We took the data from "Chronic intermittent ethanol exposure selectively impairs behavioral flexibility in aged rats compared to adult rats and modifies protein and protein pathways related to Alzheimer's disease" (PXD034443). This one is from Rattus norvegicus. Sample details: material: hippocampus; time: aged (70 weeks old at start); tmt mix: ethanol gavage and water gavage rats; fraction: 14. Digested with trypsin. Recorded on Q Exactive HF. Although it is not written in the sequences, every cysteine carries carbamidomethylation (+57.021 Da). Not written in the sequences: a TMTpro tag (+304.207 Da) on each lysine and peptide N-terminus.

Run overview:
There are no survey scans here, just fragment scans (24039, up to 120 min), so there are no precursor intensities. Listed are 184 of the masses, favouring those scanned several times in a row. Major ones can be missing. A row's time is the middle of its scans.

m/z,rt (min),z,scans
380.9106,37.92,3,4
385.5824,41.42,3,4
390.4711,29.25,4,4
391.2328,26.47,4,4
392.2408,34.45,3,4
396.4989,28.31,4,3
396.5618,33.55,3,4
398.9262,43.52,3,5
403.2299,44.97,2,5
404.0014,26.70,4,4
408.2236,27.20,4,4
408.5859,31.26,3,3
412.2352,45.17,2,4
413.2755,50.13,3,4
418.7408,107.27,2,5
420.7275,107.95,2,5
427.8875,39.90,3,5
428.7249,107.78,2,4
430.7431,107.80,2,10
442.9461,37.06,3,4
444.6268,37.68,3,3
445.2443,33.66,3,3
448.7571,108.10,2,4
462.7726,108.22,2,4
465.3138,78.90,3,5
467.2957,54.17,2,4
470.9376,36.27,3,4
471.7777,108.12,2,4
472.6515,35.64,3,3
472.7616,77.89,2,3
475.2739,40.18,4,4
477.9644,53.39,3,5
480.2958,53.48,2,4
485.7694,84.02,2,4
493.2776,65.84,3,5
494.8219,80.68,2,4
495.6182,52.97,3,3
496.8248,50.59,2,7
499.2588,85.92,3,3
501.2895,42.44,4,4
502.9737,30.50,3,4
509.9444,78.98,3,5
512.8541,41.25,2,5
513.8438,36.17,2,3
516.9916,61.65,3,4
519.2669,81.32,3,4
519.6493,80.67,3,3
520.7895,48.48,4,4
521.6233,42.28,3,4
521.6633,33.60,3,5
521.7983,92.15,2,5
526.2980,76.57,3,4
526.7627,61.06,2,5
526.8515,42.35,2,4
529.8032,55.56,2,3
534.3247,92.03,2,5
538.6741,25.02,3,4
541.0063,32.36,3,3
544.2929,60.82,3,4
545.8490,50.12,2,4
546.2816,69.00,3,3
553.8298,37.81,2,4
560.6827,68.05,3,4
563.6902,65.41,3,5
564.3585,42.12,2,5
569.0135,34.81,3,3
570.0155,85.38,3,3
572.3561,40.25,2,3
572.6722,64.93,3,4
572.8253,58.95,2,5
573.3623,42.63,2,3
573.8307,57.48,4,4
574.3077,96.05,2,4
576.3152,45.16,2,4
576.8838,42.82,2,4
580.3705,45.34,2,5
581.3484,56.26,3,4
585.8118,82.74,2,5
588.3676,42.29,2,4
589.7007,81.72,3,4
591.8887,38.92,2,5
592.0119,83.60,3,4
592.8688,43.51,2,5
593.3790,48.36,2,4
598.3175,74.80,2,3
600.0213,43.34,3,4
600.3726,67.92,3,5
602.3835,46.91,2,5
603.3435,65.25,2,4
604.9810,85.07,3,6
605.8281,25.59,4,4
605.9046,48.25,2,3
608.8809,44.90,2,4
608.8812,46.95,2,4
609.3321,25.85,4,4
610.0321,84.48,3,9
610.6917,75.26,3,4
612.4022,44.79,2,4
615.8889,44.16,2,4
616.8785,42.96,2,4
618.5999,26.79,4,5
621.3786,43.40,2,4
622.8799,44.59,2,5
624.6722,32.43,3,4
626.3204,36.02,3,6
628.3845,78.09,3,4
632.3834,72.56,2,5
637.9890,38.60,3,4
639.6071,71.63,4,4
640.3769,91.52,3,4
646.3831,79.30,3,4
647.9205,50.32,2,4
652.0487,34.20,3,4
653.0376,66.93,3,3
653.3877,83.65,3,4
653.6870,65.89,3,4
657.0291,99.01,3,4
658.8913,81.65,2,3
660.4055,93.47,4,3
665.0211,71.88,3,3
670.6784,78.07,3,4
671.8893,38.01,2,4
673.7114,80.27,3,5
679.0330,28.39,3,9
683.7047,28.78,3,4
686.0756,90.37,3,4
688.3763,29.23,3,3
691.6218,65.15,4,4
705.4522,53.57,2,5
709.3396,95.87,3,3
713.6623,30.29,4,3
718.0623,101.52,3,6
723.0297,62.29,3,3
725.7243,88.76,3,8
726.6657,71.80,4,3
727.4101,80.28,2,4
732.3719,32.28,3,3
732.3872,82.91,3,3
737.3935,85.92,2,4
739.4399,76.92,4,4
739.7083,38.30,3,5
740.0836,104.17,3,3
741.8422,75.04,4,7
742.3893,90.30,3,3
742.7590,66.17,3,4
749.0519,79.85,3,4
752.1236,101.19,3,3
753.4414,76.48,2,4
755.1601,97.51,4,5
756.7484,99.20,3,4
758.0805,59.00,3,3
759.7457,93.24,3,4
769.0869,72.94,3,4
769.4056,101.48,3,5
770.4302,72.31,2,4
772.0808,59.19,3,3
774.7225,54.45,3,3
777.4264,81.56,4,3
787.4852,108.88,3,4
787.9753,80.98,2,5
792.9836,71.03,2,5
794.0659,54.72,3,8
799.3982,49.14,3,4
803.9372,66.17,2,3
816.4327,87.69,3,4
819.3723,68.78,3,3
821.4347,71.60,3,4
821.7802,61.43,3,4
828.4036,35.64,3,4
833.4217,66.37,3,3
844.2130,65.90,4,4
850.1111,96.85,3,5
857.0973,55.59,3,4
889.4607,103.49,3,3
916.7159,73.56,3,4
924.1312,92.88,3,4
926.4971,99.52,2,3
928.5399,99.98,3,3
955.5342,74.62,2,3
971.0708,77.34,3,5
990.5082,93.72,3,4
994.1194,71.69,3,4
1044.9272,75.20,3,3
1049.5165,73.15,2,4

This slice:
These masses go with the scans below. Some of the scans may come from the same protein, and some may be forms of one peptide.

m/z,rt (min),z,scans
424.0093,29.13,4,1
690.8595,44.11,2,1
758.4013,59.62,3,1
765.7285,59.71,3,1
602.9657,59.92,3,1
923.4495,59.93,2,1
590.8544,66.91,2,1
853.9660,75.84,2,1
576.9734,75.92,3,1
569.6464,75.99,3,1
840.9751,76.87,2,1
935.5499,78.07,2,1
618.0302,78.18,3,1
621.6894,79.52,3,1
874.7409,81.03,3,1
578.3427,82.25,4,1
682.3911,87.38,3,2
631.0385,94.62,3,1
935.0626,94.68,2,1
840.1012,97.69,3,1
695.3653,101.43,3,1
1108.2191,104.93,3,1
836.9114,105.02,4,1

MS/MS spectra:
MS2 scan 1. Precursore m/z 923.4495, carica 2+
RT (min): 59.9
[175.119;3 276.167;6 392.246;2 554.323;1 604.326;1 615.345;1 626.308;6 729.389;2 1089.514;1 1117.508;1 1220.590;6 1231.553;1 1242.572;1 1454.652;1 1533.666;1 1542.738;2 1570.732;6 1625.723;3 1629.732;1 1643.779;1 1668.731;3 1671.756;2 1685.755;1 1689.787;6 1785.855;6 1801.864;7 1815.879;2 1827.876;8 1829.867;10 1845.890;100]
Matches:
  SPDFTNENPLETR with a sodium ion in place of a proton (+21.982 Da); the site is not settled	very likely, 90%
From: Sodium/potassium-transporting ATPase subunit alpha-1 (Atp1a1, P06685)
Assigned peaks: 175.119 (y1), 276.167 (y2), 615.345 (y5), 729.389 (y6), 1220.590 (y10), 1454.652 (y12), 392.246 (b1), 626.308 (b3), 1117.508 (b7), 1231.553 (b8), 1570.732 (b11), 1089.514 (a7), 1542.738 (a11), 1845.890 (prec)

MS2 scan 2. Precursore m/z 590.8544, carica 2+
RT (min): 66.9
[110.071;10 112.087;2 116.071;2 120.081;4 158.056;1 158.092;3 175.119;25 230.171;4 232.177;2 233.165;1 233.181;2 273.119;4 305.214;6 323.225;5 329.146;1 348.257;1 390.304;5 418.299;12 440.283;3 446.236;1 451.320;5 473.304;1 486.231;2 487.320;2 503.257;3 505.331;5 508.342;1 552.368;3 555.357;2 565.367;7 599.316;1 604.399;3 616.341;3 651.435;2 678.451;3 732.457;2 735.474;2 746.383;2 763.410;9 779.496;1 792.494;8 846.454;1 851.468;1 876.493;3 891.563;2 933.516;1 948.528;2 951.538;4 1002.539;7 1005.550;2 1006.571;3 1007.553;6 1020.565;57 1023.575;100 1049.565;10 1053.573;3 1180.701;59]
Matches:
  IFISGPSR	toss-up, 55%
  other	toss-up, 45%
From: Leukocyte immunoglobulin-like receptor subfamily B member 3-like (Lilrb3l, A0A0G2KBC9), if the peptide is right
Assigned peaks: 175.119 (y1), 503.257 (y5), 616.341 (y6), 763.410 (y7), 418.299 (b1), 565.367 (b2), 678.451 (b3), 158.092 (y1-NH3), 486.231 (y5-NH3), 599.316 (y6-NH3), 746.383 (y7-NH3), 390.304 (a1), 1180.701 (prec), 112.087 (imm. R-NH3), 120.081 (imm. F), 305.214 (tag ion)

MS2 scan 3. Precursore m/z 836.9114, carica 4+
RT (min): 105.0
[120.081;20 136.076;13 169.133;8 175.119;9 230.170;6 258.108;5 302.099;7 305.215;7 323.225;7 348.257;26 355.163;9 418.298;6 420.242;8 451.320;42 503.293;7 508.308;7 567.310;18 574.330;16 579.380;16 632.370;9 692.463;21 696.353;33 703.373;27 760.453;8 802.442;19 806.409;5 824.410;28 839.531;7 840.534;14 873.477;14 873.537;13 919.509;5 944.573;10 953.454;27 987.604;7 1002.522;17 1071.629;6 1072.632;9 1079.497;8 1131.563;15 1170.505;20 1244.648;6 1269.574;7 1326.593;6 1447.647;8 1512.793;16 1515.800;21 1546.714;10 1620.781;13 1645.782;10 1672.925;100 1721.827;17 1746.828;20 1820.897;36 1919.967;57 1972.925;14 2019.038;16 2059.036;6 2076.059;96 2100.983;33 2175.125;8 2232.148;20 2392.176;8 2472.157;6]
Matches:
  DFEQECGVGVVVTPEQIEEAVEATINR and a sodium ion in place of a proton (+21.982 Da), position not fixed by the fragments	very likely, 90%
From: Glutamine--tRNA ligase (Qars1, Q66H61)
Assigned peaks: 175.119 (y1), 503.293 (y4), 574.330 (y5), 703.373 (y6), 802.442 (y7), 873.477 (y8), 1002.522 (y9), 1131.563 (y10), 1244.648 (y11), 1620.781 (y14), 1721.827 (y15), 1820.897 (y16), 1919.967 (y17), 2019.038 (y18), 2076.059 (y19), 2175.125 (y20), 2232.148 (y21), 2392.176 (y22), 420.242 (b1), 567.310 (b2), 696.353 (b3), 824.410 (b4), 953.454 (b5), 1170.505 (b7), 1269.574 (b8), 1326.593 (b9), 1972.925 (b15), 2100.983 (b16), 2472.157 (b19), 2059.036 (y19-NH3), 258.108 (int(EQ)), 120.081 (imm. F), 305.215 (tag ion)

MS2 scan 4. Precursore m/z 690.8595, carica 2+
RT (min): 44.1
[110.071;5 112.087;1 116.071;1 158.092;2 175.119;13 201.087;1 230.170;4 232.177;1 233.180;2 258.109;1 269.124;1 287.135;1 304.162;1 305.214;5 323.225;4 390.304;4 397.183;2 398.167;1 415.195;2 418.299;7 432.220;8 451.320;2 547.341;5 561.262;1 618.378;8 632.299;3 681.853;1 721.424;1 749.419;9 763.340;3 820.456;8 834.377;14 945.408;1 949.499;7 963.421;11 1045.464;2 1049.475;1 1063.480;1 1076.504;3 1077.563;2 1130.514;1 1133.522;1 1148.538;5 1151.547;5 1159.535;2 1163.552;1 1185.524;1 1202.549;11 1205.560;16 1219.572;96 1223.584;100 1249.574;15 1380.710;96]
Matches:
  IEAMAEQER	near certain, 99%
From: Nuclear pore complex protein Nup133 (Nup133, D3Z8B2)
Assigned peaks: 175.119 (y1), 304.162 (y2), 432.220 (y3), 561.262 (y4), 632.299 (y5), 763.340 (y6), 834.377 (y7), 963.421 (y8), 418.299 (b1), 547.341 (b2), 618.378 (b3), 749.419 (b4), 820.456 (b5), 949.499 (b6), 1077.563 (b7), 158.092 (y1-NH3), 287.135 (y2-NH3), 415.195 (y3-NH3), 945.408 (y8-H2O), 390.304 (a1), 721.424 (a4), 681.853 (prec-H2O^2+), 1380.710 (prec), 112.087 (imm. R-NH3), 305.214 (tag ion)

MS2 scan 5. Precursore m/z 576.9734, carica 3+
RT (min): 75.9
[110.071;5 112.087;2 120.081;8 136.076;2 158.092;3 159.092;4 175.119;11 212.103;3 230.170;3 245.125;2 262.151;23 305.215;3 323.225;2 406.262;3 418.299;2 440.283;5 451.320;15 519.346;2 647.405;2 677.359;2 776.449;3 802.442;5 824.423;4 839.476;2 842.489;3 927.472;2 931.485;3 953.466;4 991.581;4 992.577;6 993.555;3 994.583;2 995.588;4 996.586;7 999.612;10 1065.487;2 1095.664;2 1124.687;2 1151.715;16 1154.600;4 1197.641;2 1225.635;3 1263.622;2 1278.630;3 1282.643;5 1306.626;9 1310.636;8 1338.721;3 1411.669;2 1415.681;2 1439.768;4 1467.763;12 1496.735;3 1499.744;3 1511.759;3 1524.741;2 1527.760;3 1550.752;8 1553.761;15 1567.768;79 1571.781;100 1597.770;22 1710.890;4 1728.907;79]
Matches:
  TLQEEINALESR, carrying a sodium ion in place of a proton (+21.982 Da) at an undetermined site	very likely, 90%
From: Prefoldin subunit 4 (Pfdn4, M0R5N4)
Assigned peaks: 175.119 (y1), 262.151 (y2), 802.442 (y7), 953.466 (y8), 406.262 (b1), 519.346 (b2), 647.405 (b3), 776.449 (b4), 927.472 (b5), 1154.600 (b7), 1225.635 (b8), 1338.721 (b9), 1467.763 (b10), 158.092 (y1-NH3), 245.125 (y2-NH3), 1065.487 (y9-NH3), 1306.626 (y11-NH3), 1197.641 (a8), 1439.768 (a10), 1728.907 (prec), 112.087 (imm. R-NH3), 305.215 (tag ion)

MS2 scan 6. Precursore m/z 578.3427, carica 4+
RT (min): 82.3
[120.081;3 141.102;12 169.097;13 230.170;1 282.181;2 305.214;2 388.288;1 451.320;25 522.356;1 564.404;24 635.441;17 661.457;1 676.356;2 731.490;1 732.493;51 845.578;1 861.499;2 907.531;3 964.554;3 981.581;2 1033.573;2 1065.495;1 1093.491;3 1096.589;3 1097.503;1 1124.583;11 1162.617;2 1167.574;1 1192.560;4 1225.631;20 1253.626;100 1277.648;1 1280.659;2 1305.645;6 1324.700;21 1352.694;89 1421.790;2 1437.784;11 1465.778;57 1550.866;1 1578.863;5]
Matches:
  RFGLEGCEVLIPALK	near certain, 99%
From: 2-oxoglutarate dehydrogenase complex component E1 (Ogdh, Q5XI78)
Assigned peaks: 451.320 (y1), 564.404 (y2), 635.441 (y3), 732.493 (y4), 845.578 (y5), 907.531 (b5), 964.554 (b6), 1124.583 (b7), 1253.626 (b8), 1352.694 (b9), 1465.778 (b10), 1578.863 (b11), 1096.589 (a7), 1225.631 (a8), 1324.700 (a9), 1437.784 (a10), 1550.866 (a11), 141.102 (int(PA-CO)), 169.097 (int(PA)), 282.181 (int(IPA)), 120.081 (imm. F), 305.214 (tag ion)

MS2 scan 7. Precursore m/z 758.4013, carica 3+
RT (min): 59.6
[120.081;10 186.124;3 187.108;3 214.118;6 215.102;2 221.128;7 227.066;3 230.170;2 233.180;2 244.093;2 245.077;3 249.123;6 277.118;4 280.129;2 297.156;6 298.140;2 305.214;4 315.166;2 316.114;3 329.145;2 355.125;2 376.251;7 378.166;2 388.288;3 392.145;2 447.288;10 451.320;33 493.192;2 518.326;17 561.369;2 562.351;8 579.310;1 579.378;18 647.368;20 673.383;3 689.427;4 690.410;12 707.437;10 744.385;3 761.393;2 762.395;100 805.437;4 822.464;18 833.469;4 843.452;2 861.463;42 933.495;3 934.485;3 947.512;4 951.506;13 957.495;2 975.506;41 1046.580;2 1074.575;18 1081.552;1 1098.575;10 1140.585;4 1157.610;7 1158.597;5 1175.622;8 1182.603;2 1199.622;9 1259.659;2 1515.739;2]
Matches:
  AAAEDVNVTFEDQQK	near certain, 99%
From: Prefoldin subunit 4 (Pfdn4, M0R5N4)
Assigned peaks: 451.320 (y1), 579.378 (y2), 707.437 (y3), 822.464 (y4), 951.506 (y5), 1098.575 (y6), 1199.622 (y7), 376.251 (b1), 447.288 (b2), 518.326 (b3), 647.368 (b4), 762.395 (b5), 861.463 (b6), 975.506 (b7), 1074.575 (b8), 1175.622 (b9), 561.369 (y2-H2O), 562.351 (y2-NH3), 689.427 (y3-H2O), 690.410 (y3-NH3), 805.437 (y4-NH3), 933.495 (y5-H2O), 934.485 (y5-NH3), 1081.552 (y6-NH3), 1182.603 (y7-NH3), 744.385 (b5-H2O), 843.452 (b6-H2O), 957.495 (b7-H2O), 1157.610 (b9-H2O), 1158.597 (b9-NH3), 833.469 (a6), 947.512 (a7), 1046.580 (a8), 186.124 (int(VN-CO)), 187.108 (int(DV-CO)), 214.118 (int(VN)), 215.102 (int(DV)), 221.128 (int(TF-CO)), 227.066 (int(ED-H2O)), 244.093 (int(DQ)), 245.077 (int(ED)), 249.123 (int(TF)), 277.118 (int(FE)), 297.156 (int(NVT-H2O)), 315.166 (int(NVT)), 316.114 (int(AED)), 329.145 (int(DVN)), 378.166 (int(TFE)), 392.145 (int(FED)), 493.192 (int(TFED)), 120.081 (imm. F), 305.214 (tag ion)

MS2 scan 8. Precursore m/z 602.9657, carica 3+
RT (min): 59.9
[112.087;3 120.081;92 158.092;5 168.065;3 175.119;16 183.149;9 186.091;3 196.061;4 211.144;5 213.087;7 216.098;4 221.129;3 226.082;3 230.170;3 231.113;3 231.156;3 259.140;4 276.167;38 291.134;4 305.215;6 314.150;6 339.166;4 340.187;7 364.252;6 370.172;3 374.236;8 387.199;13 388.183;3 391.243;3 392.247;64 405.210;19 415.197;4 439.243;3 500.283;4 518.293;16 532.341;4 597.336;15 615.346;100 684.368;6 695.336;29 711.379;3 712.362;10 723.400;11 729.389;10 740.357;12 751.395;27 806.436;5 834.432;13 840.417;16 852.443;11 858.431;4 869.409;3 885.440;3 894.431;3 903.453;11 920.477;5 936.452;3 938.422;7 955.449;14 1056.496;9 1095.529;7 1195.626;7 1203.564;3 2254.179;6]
Compared with scan 1, the neutral mass is about 39.01 Da lighter. The peaks in common include that scan's b1, y1, y2, y5 and y6.
Matches:
  SPDFTN(-17.03)ENPLETR	likely, 75%
  other	long shot, 25%
From: Sodium/potassium-transporting ATPase subunit alpha-1 (Atp1a1, P06685), if the peptide is right
Assigned peaks: 175.119 (y1), 276.167 (y2), 405.210 (y3), 518.293 (y4), 615.346 (y5), 729.389 (y6), 858.431 (y7), 955.449 (y8), 1056.496 (y9), 1203.564 (y10), 392.247 (b1), 751.395 (b4), 852.443 (b5), 158.092 (y1-NH3), 259.140 (y2-NH3), 387.199 (y3-H2O), 388.183 (y3-NH3), 500.283 (y4-H2O), 597.336 (y5-H2O), 711.379 (y6-H2O), 712.362 (y6-NH3), 840.417 (y7-H2O), 938.422 (y8-NH3), 834.432 (b5-H2O), 364.252 (a1), 723.400 (a4), 183.149 (int(PL-CO)), 211.144 (int(PL)), 213.087 (int(PD)), 340.187 (int(PLE)), 112.087 (imm. R-NH3), 120.081 (imm. F), 305.215 (tag ion)

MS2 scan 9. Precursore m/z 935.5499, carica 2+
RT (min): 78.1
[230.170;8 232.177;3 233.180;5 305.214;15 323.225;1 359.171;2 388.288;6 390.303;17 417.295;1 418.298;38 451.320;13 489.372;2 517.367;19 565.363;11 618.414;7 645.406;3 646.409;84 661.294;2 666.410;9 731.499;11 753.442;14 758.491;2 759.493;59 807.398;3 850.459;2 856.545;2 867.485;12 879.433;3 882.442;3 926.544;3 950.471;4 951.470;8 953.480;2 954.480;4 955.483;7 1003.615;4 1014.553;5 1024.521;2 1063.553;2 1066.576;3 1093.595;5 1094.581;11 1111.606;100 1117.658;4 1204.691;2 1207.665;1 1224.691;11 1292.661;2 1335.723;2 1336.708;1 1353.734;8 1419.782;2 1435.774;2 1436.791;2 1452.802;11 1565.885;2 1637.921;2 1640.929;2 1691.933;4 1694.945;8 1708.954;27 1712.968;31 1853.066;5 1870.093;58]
Matches:
  IVEIPFNSTNK	near certain, 99%
From: Sodium/potassium-transporting ATPase subunit alpha-1 (Atp1a1, P06685)
Assigned peaks: 451.320 (y1), 565.363 (y2), 666.410 (y3), 753.442 (y4), 867.485 (y5), 1014.553 (y6), 1111.606 (y7), 1224.691 (y8), 1353.734 (y9), 1452.802 (y10), 418.298 (b1), 517.367 (b2), 646.409 (b3), 759.493 (b4), 856.545 (b5), 1003.615 (b6), 1117.658 (b7), 1204.691 (b8), 1419.782 (b10), 850.459 (y5-NH3), 1093.595 (y7-H2O), 1094.581 (y7-NH3), 1207.665 (y8-NH3), 1335.723 (y9-H2O), 1336.708 (y9-NH3), 1435.774 (y10-NH3), 390.303 (a1), 489.372 (a2), 618.414 (a3), 731.499 (a4), 926.544 (prec-H2O^2+), 1870.093 (prec), 359.171 (int(PFN)), 661.294 (int(PFNSTN)), 305.214 (tag ion)

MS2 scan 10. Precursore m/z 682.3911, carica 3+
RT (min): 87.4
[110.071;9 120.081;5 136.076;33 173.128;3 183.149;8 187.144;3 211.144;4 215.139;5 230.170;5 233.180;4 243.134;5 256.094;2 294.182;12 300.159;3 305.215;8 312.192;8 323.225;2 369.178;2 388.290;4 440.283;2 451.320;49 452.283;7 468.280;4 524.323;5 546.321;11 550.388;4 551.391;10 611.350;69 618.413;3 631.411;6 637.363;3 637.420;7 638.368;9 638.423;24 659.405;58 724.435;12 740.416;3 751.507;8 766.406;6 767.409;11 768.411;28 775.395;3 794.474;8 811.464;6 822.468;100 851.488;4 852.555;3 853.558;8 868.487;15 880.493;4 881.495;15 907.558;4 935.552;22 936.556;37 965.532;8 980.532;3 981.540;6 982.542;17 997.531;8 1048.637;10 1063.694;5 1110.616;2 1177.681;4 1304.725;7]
Matches:
  PSGLYLLEGSICK	near certain, 99%
From: Ras-specific guanine nucleotide-releasing factor 1 (Rasgrf1, P28818)
Assigned peaks: 451.320 (y1), 611.350 (y2), 724.435 (y3), 811.464 (y4), 868.487 (y5), 997.531 (y6), 1110.616 (y7), 546.321 (b3), 659.405 (b4), 822.468 (b5), 935.552 (b6), 1048.637 (b7), 1177.681 (b8), 631.411 (a4), 794.474 (a5), 907.558 (a6), 215.139 (int(LE-CO)), 243.134 (int(LE)), 136.076 (imm. Y), 305.215 (tag ion)

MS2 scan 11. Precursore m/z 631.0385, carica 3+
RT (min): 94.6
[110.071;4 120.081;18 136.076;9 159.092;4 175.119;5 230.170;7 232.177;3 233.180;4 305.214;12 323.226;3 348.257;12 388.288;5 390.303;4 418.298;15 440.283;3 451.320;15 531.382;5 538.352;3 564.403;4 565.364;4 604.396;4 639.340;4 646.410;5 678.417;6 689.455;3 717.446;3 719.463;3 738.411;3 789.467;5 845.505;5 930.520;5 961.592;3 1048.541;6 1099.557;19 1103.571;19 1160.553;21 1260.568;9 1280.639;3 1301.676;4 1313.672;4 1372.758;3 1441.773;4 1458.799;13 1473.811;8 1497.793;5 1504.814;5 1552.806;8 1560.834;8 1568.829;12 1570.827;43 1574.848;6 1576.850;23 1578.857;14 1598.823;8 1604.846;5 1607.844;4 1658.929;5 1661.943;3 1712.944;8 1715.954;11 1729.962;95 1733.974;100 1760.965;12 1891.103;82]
Matches:
  LTSLLEETLNK and a sodium ion in place of a proton (+21.982 Da), position not fixed by the fragments	toss-up, 40%
  other	toss-up, 60%
From: Nuclear receptor-binding protein (Nrbp1, A0A8I6GAD6), if the peptide is right
Assigned peaks: 451.320 (y1), 565.364 (y2), 930.520 (y5), 1372.758 (y9), 1473.811 (y10), 418.298 (b1), 719.463 (b4), 961.592 (b6), 390.303 (a1), 1891.103 (prec), 305.214 (tag ion)

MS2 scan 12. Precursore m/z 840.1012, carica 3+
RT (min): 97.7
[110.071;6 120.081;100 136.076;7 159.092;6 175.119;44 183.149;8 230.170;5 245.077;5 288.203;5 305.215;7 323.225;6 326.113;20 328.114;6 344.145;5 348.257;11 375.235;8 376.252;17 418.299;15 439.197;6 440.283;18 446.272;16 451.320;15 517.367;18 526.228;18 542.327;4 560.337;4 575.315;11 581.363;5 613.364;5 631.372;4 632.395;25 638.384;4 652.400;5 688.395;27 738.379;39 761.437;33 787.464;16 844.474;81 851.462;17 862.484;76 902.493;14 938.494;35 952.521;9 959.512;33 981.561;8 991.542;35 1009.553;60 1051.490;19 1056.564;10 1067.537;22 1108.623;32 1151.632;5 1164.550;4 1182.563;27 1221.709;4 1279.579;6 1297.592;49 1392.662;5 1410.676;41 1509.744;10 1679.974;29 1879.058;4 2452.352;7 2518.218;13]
Matches:
  LVDETFVLDDESLYEASLR	near certain, 99%
From: Ras-specific guanine nucleotide-releasing factor 1 (Rasgrf1, P28818)
Assigned peaks: 175.119 (y1), 288.203 (y2), 375.235 (y3), 446.272 (y4), 575.315 (y5), 738.379 (y6), 851.462 (y7), 938.494 (y8), 1067.537 (y9), 1182.563 (y10), 1297.592 (y11), 1410.676 (y12), 1509.744 (y13), 418.299 (b1), 517.367 (b2), 632.395 (b3), 761.437 (b4), 862.484 (b5), 1009.553 (b6), 1108.623 (b7), 1221.709 (b8), 1164.550 (y10-H2O), 1279.579 (y11-H2O), 1392.662 (y12-H2O), 844.474 (b5-H2O), 991.542 (b6-H2O), 981.561 (a6), 245.077 (int(DE)), 344.145 (int(VDE)), 120.081 (imm. F), 136.076 (imm. Y), 305.215 (tag ion)

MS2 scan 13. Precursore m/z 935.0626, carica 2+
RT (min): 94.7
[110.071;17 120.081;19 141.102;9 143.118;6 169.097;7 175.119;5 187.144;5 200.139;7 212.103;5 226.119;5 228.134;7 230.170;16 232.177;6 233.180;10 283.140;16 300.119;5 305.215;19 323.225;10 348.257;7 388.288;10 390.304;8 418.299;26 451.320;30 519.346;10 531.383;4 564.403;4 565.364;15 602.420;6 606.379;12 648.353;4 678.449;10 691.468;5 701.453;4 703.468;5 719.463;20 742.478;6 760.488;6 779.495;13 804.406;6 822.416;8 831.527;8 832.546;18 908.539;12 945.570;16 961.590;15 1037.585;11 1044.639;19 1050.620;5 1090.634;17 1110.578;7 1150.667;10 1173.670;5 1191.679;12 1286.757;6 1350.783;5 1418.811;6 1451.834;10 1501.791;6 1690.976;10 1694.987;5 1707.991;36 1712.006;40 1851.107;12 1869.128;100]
Matches:
  LTSLLEETLNK	near certain, 99%
From: Nuclear receptor-binding protein (Nrbp1, A0A8I6GAD6)
Assigned peaks: 451.320 (y1), 565.364 (y2), 678.449 (y3), 779.495 (y4), 908.539 (y5), 1037.585 (y6), 1150.667 (y7), 1350.783 (y9), 1451.834 (y10), 418.299 (b1), 519.346 (b2), 606.379 (b3), 719.463 (b4), 832.546 (b5), 961.590 (b6), 1090.634 (b7), 1191.679 (b8), 1418.811 (b10), 701.453 (b4-H2O), 1173.670 (b8-H2O), 1286.757 (b9-H2O), 390.304 (a1), 691.468 (a4), 1869.128 (prec), 305.215 (tag ion)
Another precursor seems to contribute: ILATGANVILTTGGIDDM(+15.99)CLK, 3+, precursor 934.19. Ions: 531.383 (b2), 564.403 (y2), 602.420 (b3), 703.468 (b4), 760.488 (b5), 831.527 (b6), 945.570 (b7), 1044.639 (b8)

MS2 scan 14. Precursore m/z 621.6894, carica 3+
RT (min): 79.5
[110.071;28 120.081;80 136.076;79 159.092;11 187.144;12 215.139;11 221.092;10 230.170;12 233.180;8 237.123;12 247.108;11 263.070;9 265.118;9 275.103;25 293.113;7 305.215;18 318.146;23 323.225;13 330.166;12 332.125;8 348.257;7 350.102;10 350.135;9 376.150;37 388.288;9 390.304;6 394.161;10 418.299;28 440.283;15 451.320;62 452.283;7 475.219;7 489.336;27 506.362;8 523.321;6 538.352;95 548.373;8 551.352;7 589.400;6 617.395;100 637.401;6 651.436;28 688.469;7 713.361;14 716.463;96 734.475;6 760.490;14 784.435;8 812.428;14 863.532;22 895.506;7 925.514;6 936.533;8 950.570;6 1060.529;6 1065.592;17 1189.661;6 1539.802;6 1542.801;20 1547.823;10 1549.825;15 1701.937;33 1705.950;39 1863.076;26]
Matches:
  LAQVFSDM(+15.99)ISK	near certain, 99%
From: Transferrin receptor protein 1 (Tfrc, Q99376)
Assigned peaks: 451.320 (y1), 538.352 (y2), 651.436 (y3), 418.299 (b1), 489.336 (b2), 617.395 (b3), 716.463 (b4), 863.532 (b5), 950.570 (b6), 1065.592 (b7), 734.475 (y4-CH4SO), 936.533 (y6-CH4SO), 390.304 (a1), 589.400 (a3), 688.469 (a4), 263.070 (int(DM(+15.99))), 332.125 (int(FSD-H2O)), 350.102 (int(SDM(+15.99))), 350.135 (int(FSD)), 120.081 (imm. F), 305.215 (tag ion)

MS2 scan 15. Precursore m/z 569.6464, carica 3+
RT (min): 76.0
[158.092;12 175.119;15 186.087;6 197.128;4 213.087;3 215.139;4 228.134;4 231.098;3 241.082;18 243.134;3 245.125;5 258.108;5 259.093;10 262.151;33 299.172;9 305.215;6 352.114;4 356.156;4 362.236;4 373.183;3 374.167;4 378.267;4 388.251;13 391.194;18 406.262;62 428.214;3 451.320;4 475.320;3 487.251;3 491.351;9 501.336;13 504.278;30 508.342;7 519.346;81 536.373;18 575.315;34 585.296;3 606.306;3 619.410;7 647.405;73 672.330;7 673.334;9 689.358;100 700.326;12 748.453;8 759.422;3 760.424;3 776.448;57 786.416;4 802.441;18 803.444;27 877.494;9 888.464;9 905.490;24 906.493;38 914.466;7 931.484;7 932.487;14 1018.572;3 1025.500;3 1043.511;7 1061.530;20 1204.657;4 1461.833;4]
Relative to scan 5, the neutral mass is about 21.98 Da lighter. Recurring here: scan 5's b1, b2, b3, b4, y1, y2 and y7. Moved by the same mass: that scan's b5 to 905.490, y8 to 931.484.
Matches:
  TLQEEINALESR	near certain, 99%
From: Prefoldin subunit 4 (Pfdn4, M0R5N4)
Assigned peaks: 175.119 (y1), 262.151 (y2), 391.194 (y3), 504.278 (y4), 575.315 (y5), 689.358 (y6), 802.441 (y7), 931.484 (y8), 406.262 (b1), 519.346 (b2), 647.405 (b3), 776.448 (b4), 905.490 (b5), 1018.572 (b6), 158.092 (y1-NH3), 245.125 (y2-NH3), 373.183 (y3-H2O), 374.167 (y3-NH3), 487.251 (y4-NH3), 672.330 (y6-NH3), 914.466 (y8-NH3), 501.336 (b2-H2O), 759.422 (b4-NH3), 888.464 (b5-NH3), 378.267 (a1), 491.351 (a2), 619.410 (a3), 748.453 (a4), 877.494 (a5), 186.087 (int(NA)), 215.139 (int(EI-CO)), 228.134 (int(IN)), 231.098 (int(EE-CO)), 241.082 (int(EE-H2O)), 243.134 (int(EI)), 258.108 (int(QE)), 259.093 (int(EE)), 299.172 (int(INA)), 428.214 (int(EINA)), 305.215 (tag ion)

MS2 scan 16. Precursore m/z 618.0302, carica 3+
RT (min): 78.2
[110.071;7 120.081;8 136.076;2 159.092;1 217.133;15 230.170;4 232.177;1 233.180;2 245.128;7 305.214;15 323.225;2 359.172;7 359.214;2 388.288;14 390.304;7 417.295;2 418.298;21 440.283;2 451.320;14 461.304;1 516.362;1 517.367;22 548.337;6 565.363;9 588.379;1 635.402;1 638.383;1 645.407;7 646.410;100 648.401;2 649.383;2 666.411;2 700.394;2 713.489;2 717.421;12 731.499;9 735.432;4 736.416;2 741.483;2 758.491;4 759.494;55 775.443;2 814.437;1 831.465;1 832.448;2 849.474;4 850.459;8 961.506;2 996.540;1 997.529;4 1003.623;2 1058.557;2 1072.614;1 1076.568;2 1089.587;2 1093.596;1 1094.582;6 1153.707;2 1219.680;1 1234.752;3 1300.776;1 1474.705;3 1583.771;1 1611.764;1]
Relative to scan 9, this peptide measures about 18.02 Da lighter. Shared peaks include that scan's b1, b2, b3, b4, b6, y1, y2 and y3. Moved by the same mass: that scan's y4 to 735.432, y5 to 849.474, y6 to 996.540, y7 to 1093.596.
Matches:
  IVEIPFNS(-18.01)TNK	very likely, 85%
  other	long shot, 15%
From: Sodium/potassium-transporting ATPase subunit alpha-1 (Atp1a1, P06685)
Assigned peaks: 451.320 (y1), 565.363 (y2), 666.411 (y3), 735.432 (y4), 849.474 (y5), 996.540 (y6), 1093.596 (y7), 418.298 (b1), 517.367 (b2), 646.410 (b3), 759.494 (b4), 1003.623 (b6), 548.337 (y2-NH3), 648.401 (y3-H2O), 649.383 (y3-NH3), 717.421 (y4-H2O), 359.214 (y4-H2O^2+), 831.465 (y5-H2O), 832.448 (y5-NH3), 1076.568 (y7-NH3), 741.483 (b4-H2O), 390.304 (a1), 731.499 (a4), 217.133 (int(PF-CO)), 245.128 (int(PF)), 359.172 (int(PFN)), 120.081 (imm. F), 305.214 (tag ion)

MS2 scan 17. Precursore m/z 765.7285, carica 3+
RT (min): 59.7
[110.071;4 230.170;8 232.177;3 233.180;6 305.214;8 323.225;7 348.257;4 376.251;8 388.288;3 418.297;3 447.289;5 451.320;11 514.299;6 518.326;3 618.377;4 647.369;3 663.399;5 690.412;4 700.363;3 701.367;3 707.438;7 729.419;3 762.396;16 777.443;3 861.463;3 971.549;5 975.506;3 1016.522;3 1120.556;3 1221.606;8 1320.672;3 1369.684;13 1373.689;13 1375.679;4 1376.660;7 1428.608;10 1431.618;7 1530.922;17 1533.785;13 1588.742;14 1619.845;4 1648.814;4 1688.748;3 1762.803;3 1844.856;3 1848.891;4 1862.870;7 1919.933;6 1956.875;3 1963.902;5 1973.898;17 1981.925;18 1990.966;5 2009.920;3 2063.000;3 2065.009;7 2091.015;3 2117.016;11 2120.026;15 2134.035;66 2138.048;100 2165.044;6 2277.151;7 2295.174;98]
Compared with scan 7, the neutral mass is about 21.98 Da heavier. Shared peaks include that scan's b2, b3, b4, b5, b6, b7, y1 and y3. Moved by the same mass: that scan's y6 to 1120.556, y7 to 1221.606.
Matches:
  AAAEDVNVTFEDQQK plus a sodium ion in place of a proton (+21.982 Da), site not determined	very likely, 90%
From: Prefoldin subunit 4 (Pfdn4, M0R5N4)
Assigned peaks: 451.320 (y1), 707.438 (y3), 1120.556 (y6), 1221.606 (y7), 1320.672 (y8), 1533.785 (y10), 1648.814 (y11), 1848.891 (y13), 1919.933 (y14), 376.251 (b1), 447.289 (b2), 518.326 (b3), 647.369 (b4), 762.396 (b5), 861.463 (b6), 975.506 (b7), 1588.742 (b12), 1844.856 (b14), 690.412 (y3-NH3), 348.257 (a1), 2295.174 (prec), 305.214 (tag ion)

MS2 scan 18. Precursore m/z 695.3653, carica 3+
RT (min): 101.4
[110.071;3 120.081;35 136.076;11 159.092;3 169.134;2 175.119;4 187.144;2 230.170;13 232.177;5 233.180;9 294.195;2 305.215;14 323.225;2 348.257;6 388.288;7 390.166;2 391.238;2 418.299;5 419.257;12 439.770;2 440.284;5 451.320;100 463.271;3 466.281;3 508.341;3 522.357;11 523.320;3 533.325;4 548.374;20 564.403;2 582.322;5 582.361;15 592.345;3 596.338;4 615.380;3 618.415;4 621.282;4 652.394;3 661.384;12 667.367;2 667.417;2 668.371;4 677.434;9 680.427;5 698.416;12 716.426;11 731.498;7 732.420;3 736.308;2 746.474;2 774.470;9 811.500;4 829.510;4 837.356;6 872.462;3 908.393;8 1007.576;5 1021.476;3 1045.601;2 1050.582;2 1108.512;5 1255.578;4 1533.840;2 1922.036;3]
Matches:
  NPVTIFSLATN(+0.98)EMWR	near certain, 99%
From: Single-stranded DNA-binding protein, mitochondrial (Ssbp1, P28042)
Assigned peaks: 175.119 (y1), 621.282 (y4), 736.308 (y5), 837.356 (y6), 908.393 (y7), 1021.476 (y8), 1108.512 (y9), 1255.578 (y10), 419.257 (b1), 615.380 (b3), 716.426 (b4), 829.510 (b5), 698.416 (b4-H2O), 811.500 (b5-H2O), 1045.601 (b7-H2O), 120.081 (imm. F), 159.092 (imm. W), 305.215 (tag ion)

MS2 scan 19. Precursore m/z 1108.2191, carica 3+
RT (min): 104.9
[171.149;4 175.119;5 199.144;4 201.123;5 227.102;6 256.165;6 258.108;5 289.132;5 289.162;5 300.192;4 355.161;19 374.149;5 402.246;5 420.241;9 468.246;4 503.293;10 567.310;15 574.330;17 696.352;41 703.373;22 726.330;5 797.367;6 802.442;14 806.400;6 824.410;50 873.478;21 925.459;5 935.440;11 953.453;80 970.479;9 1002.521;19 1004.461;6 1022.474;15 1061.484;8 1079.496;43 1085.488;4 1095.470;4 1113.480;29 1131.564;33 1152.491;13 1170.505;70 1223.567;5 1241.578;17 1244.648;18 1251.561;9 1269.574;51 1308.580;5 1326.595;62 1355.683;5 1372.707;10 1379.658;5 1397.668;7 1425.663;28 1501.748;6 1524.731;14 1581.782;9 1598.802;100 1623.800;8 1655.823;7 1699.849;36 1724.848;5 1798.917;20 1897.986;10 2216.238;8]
Against scan 3, the neutral mass is about 21.98 Da lighter. Recurring here: that scan's y4, y5, y6, y7, y8, y9, y10 and y11. Shifted by that mass: that scan's y14 to 1598.802, y15 to 1699.849, y16 to 1798.917, y17 to 1897.986.
Matches:
  DFEQECGVGVVVTPEQIEEAVEATINR	near certain, 99%
From: Glutamine--tRNA ligase (Qars1, Q66H61)
Assigned peaks: 175.119 (y1), 289.162 (y2), 402.246 (y3), 503.293 (y4), 574.330 (y5), 703.373 (y6), 802.442 (y7), 873.478 (y8), 1002.521 (y9), 1131.564 (y10), 1244.648 (y11), 1372.707 (y12), 1501.748 (y13), 1598.802 (y14), 1699.849 (y15), 1798.917 (y16), 1897.986 (y17), 420.241 (b1), 567.310 (b2), 696.352 (b3), 824.410 (b4), 953.453 (b5), 1113.480 (b6), 1170.505 (b7), 1269.574 (b8), 1326.595 (b9), 1425.663 (b10), 1524.731 (b11), 1623.800 (b12), 1724.848 (b13), 1355.683 (y12-NH3), 1581.782 (y14-NH3), 806.400 (b4-H2O), 935.440 (b5-H2O), 1095.470 (b6-H2O), 1152.491 (b7-H2O), 1251.561 (b8-H2O), 1308.580 (b9-H2O), 925.459 (a5), 1085.488 (a6), 1241.578 (a8), 1397.668 (a10), 171.149 (int(VV-CO)), 199.144 (int(VV)), 201.123 (int(VT)), 227.102 (int(PE)), 256.165 (int(VGV)), 258.108 (int(EQ)), 300.192 (int(VVT)), 355.161 (int(PEQ)), 374.149 (int(CGVG)), 468.246 (int(PEQI)), 726.330 (int(PEQIEE))

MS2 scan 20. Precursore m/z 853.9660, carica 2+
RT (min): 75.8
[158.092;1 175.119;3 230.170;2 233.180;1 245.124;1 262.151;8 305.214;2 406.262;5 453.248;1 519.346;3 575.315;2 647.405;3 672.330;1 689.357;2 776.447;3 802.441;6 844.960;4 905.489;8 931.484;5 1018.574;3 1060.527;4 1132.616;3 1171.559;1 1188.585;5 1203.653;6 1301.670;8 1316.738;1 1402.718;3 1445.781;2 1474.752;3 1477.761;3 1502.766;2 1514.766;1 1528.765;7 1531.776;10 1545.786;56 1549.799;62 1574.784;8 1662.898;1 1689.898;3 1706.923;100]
The same neutral mass as scan 15, in a different charge state and at about the same time. Recurring here: that scan's b5, b6, y1, y2, y5, y6, y7 and y8.
Matches:
  TLQEEINALESR	near certain, 99%
From: Prefoldin subunit 4 (Pfdn4, M0R5N4)
Assigned peaks: 175.119 (y1), 262.151 (y2), 575.315 (y5), 689.357 (y6), 802.441 (y7), 931.484 (y8), 1060.527 (y9), 1188.585 (y10), 1301.670 (y11), 406.262 (b1), 519.346 (b2), 647.405 (b3), 776.447 (b4), 905.489 (b5), 1018.574 (b6), 1132.616 (b7), 1203.653 (b8), 1316.738 (b9), 1445.781 (b10), 158.092 (y1-NH3), 245.124 (y2-NH3), 672.330 (y6-NH3), 1171.559 (y10-NH3), 844.960 (prec-H2O^2+), 1706.923 (prec), 305.214 (tag ion)

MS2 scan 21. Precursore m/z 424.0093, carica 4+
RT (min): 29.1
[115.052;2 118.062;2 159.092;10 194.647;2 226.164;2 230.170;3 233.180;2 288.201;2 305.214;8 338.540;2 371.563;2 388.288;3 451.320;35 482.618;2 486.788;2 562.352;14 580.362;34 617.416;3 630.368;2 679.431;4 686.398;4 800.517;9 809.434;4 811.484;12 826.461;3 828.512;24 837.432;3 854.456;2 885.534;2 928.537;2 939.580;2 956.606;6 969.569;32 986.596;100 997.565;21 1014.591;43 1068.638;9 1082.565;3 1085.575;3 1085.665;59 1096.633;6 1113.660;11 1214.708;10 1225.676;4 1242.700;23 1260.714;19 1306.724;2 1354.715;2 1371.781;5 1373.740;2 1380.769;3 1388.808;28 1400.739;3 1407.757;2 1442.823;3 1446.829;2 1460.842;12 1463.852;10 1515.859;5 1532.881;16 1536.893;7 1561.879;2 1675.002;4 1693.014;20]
Matches:
  RRPGGWVEK	near certain, 99%
From: Sodium/potassium-transporting ATPase subunit alpha-1 (Atp1a1, P06685)
Assigned peaks: 451.320 (y1), 226.164 (y1^2+), 580.362 (y2), 679.431 (y3), 617.416 (b2), 828.512 (b5), 1014.591 (b6), 1113.660 (b7), 1242.700 (b8), 562.352 (y2-H2O), 811.484 (b5-NH3), 997.565 (b6-NH3), 1096.633 (b7-NH3), 1225.676 (b8-NH3), 800.517 (a5), 986.596 (a6), 1085.665 (a7), 1214.708 (a8), 1693.014 (prec), 159.092 (imm. W), 305.214 (tag ion)

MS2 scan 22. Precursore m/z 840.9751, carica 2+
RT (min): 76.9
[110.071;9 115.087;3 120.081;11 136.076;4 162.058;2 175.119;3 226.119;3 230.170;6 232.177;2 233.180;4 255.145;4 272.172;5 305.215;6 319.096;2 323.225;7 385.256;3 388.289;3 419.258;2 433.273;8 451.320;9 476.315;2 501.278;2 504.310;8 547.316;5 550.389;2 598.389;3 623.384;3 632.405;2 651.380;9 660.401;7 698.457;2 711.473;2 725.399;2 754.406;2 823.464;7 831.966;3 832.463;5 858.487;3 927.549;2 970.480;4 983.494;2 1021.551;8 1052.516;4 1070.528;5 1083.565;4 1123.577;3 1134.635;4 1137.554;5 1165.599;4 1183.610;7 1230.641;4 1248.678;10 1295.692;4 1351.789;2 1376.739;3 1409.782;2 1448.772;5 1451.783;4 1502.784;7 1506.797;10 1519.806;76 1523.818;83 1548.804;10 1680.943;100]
Matches:
  QNIYCSLILPR	near certain, 99%
From: Coiled-coil domain-containing protein 127 (Ccdc127, Q6PEB9)
Assigned peaks: 175.119 (y1), 272.172 (y2), 385.256 (y3), 698.457 (y6), 858.487 (y7), 1021.551 (y8), 1134.635 (y9), 1248.678 (y10), 433.273 (b1), 547.316 (b2), 660.401 (b3), 823.464 (b4), 983.494 (b5), 1070.528 (b6), 1183.610 (b7), 1409.782 (b9), 255.145 (y2-NH3), 1052.516 (b6-H2O), 1165.599 (b7-H2O), 632.405 (a3), 831.966 (prec-H2O^2+), 832.463 (prec-NH3^2+), 1680.943 (prec), 136.076 (imm. Y), 305.215 (tag ion)

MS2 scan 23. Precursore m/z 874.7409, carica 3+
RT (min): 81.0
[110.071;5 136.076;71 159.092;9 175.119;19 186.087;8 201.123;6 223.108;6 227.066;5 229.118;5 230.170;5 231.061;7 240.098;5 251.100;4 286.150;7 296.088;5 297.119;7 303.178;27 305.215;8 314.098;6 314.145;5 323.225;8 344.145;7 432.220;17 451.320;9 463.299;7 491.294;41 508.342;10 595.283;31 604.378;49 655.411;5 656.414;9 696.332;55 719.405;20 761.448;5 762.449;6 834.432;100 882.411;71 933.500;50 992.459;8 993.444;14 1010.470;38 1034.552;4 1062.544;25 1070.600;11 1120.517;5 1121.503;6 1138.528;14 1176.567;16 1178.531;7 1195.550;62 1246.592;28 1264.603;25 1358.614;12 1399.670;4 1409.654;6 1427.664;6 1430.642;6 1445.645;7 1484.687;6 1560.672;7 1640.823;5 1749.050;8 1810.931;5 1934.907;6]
Matches:
  WIN(+0.98)DVEDSYGQQWTYEQR	near certain, 99%
From: Sodium/potassium-transporting ATPase subunit alpha-1 (Atp1a1, P06685)
Assigned peaks: 175.119 (y1), 303.178 (y2), 432.220 (y3), 595.283 (y4), 696.332 (y5), 882.411 (y6), 1010.470 (y7), 1138.528 (y8), 1195.550 (y9), 1358.614 (y10), 1445.645 (y11), 1560.672 (y12), 491.294 (b1), 604.378 (b2), 719.405 (b3), 834.432 (b4), 933.500 (b5), 1062.544 (b6), 1264.603 (b8), 1427.664 (b9), 1484.687 (b10), 286.150 (y2-NH3), 992.459 (y7-H2O), 993.444 (y7-NH3), 1120.517 (y8-H2O), 1121.503 (y8-NH3), 1178.531 (y9-NH3), 1246.592 (b8-H2O), 1409.654 (b9-H2O), 463.299 (a1), 1034.552 (a6), 1399.670 (a9), 186.087 (int(GQ)), 201.123 (int(IN(+0.98)-CO)), 229.118 (int(IN(+0.98))), 231.061 (int(N(+0.98)D)), 314.145 (int(GQQ)), 344.145 (int(IN(+0.98)D)), 136.076 (imm. Y), 159.092 (imm. W), 305.215 (tag ion)

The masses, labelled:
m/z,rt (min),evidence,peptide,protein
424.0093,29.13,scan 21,RRPGGWVEK,Atp1a1
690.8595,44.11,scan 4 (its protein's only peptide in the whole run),IEAMAEQER,Nup133 (rests on one peptide)
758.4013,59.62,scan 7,AAAEDVNVTFEDQQK,Pfdn4
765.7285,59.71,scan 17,"AAAEDVNVTFEDQQK and a sodium ion in place of a proton (+21.982 Da), position not fixed by the fragments",Pfdn4
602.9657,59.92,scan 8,SPDFTN(-17.03)ENPLETR (uncertain),"Atp1a1, if the peptide is right"
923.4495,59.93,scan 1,SPDFTNENPLETR + a sodium ion in place of a proton (+21.982 Da) (site open),Atp1a1
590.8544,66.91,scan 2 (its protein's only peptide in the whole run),IFISGPSR (uncertain),"Lilrb3l, if the peptide is right (rests on one peptide)"
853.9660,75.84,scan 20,TLQEEINALESR,Pfdn4
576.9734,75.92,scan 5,"TLQEEINALESR and a sodium ion in place of a proton (+21.982 Da), position not fixed by the fragments",Pfdn4
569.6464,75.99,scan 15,TLQEEINALESR,Pfdn4
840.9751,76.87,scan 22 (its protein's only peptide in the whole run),QNIYCSLILPR,Ccdc127 (rests on one peptide)
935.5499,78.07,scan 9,IVEIPFNSTNK,Atp1a1
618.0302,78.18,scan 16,IVEIPFNS(-18.01)TNK,Atp1a1
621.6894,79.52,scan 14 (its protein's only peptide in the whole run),LAQVFSDM(+15.99)ISK,Tfrc (rests on one peptide)
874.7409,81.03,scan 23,WIN(+0.98)DVEDSYGQQWTYEQR,Atp1a1
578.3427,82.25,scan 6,RFGLEGCEVLIPALK,Ogdh
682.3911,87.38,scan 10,PSGLYLLEGSICK,Rasgrf1
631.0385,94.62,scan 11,LTSLLEETLNK with a sodium ion in place of a proton (+21.982 Da) (unlocalised) (only a guess),"Nrbp1, if the peptide is right"
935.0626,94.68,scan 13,LTSLLEETLNK,Nrbp1
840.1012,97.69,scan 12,LVDETFVLDDESLYEASLR,Rasgrf1
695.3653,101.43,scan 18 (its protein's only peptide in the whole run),NPVTIFSLATN(+0.98)EMWR,Ssbp1 (rests on one peptide)
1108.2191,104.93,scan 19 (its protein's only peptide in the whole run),DFEQECGVGVVVTPEQIEEAVEATINR,Qars1 (rests on one peptide)
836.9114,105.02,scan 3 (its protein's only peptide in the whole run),DFEQECGVGVVVTPEQIEEAVEATINR with a sodium ion in place of a proton (+21.982 Da) (unlocalised),Qars1 (rests on one peptide)

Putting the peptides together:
- Scans 1, 9, 16, 21 and 23: 4 peptides of Sodium/potassium-transporting ATPase subunit alpha-1 (Atp1a1, P06685). These scans cover residues 228-240, 477-487, 894-911 and 1011-1019 of its 1023 residues. Scan 8 may belong here too.
- Scans 5, 7, 15, 17 and 20: 2 peptides of Prefoldin subunit 4 (Pfdn4, M0R5N4). These scans cover residues 48-62 and 133-144 of its 174 residues.
- Scans 10 and 12: 2 peptides of Ras-specific guanine nucleotide-releasing factor 1 (Rasgrf1, P28818). These scans cover residues 62-74 and 1219-1237 of its 1244 residues.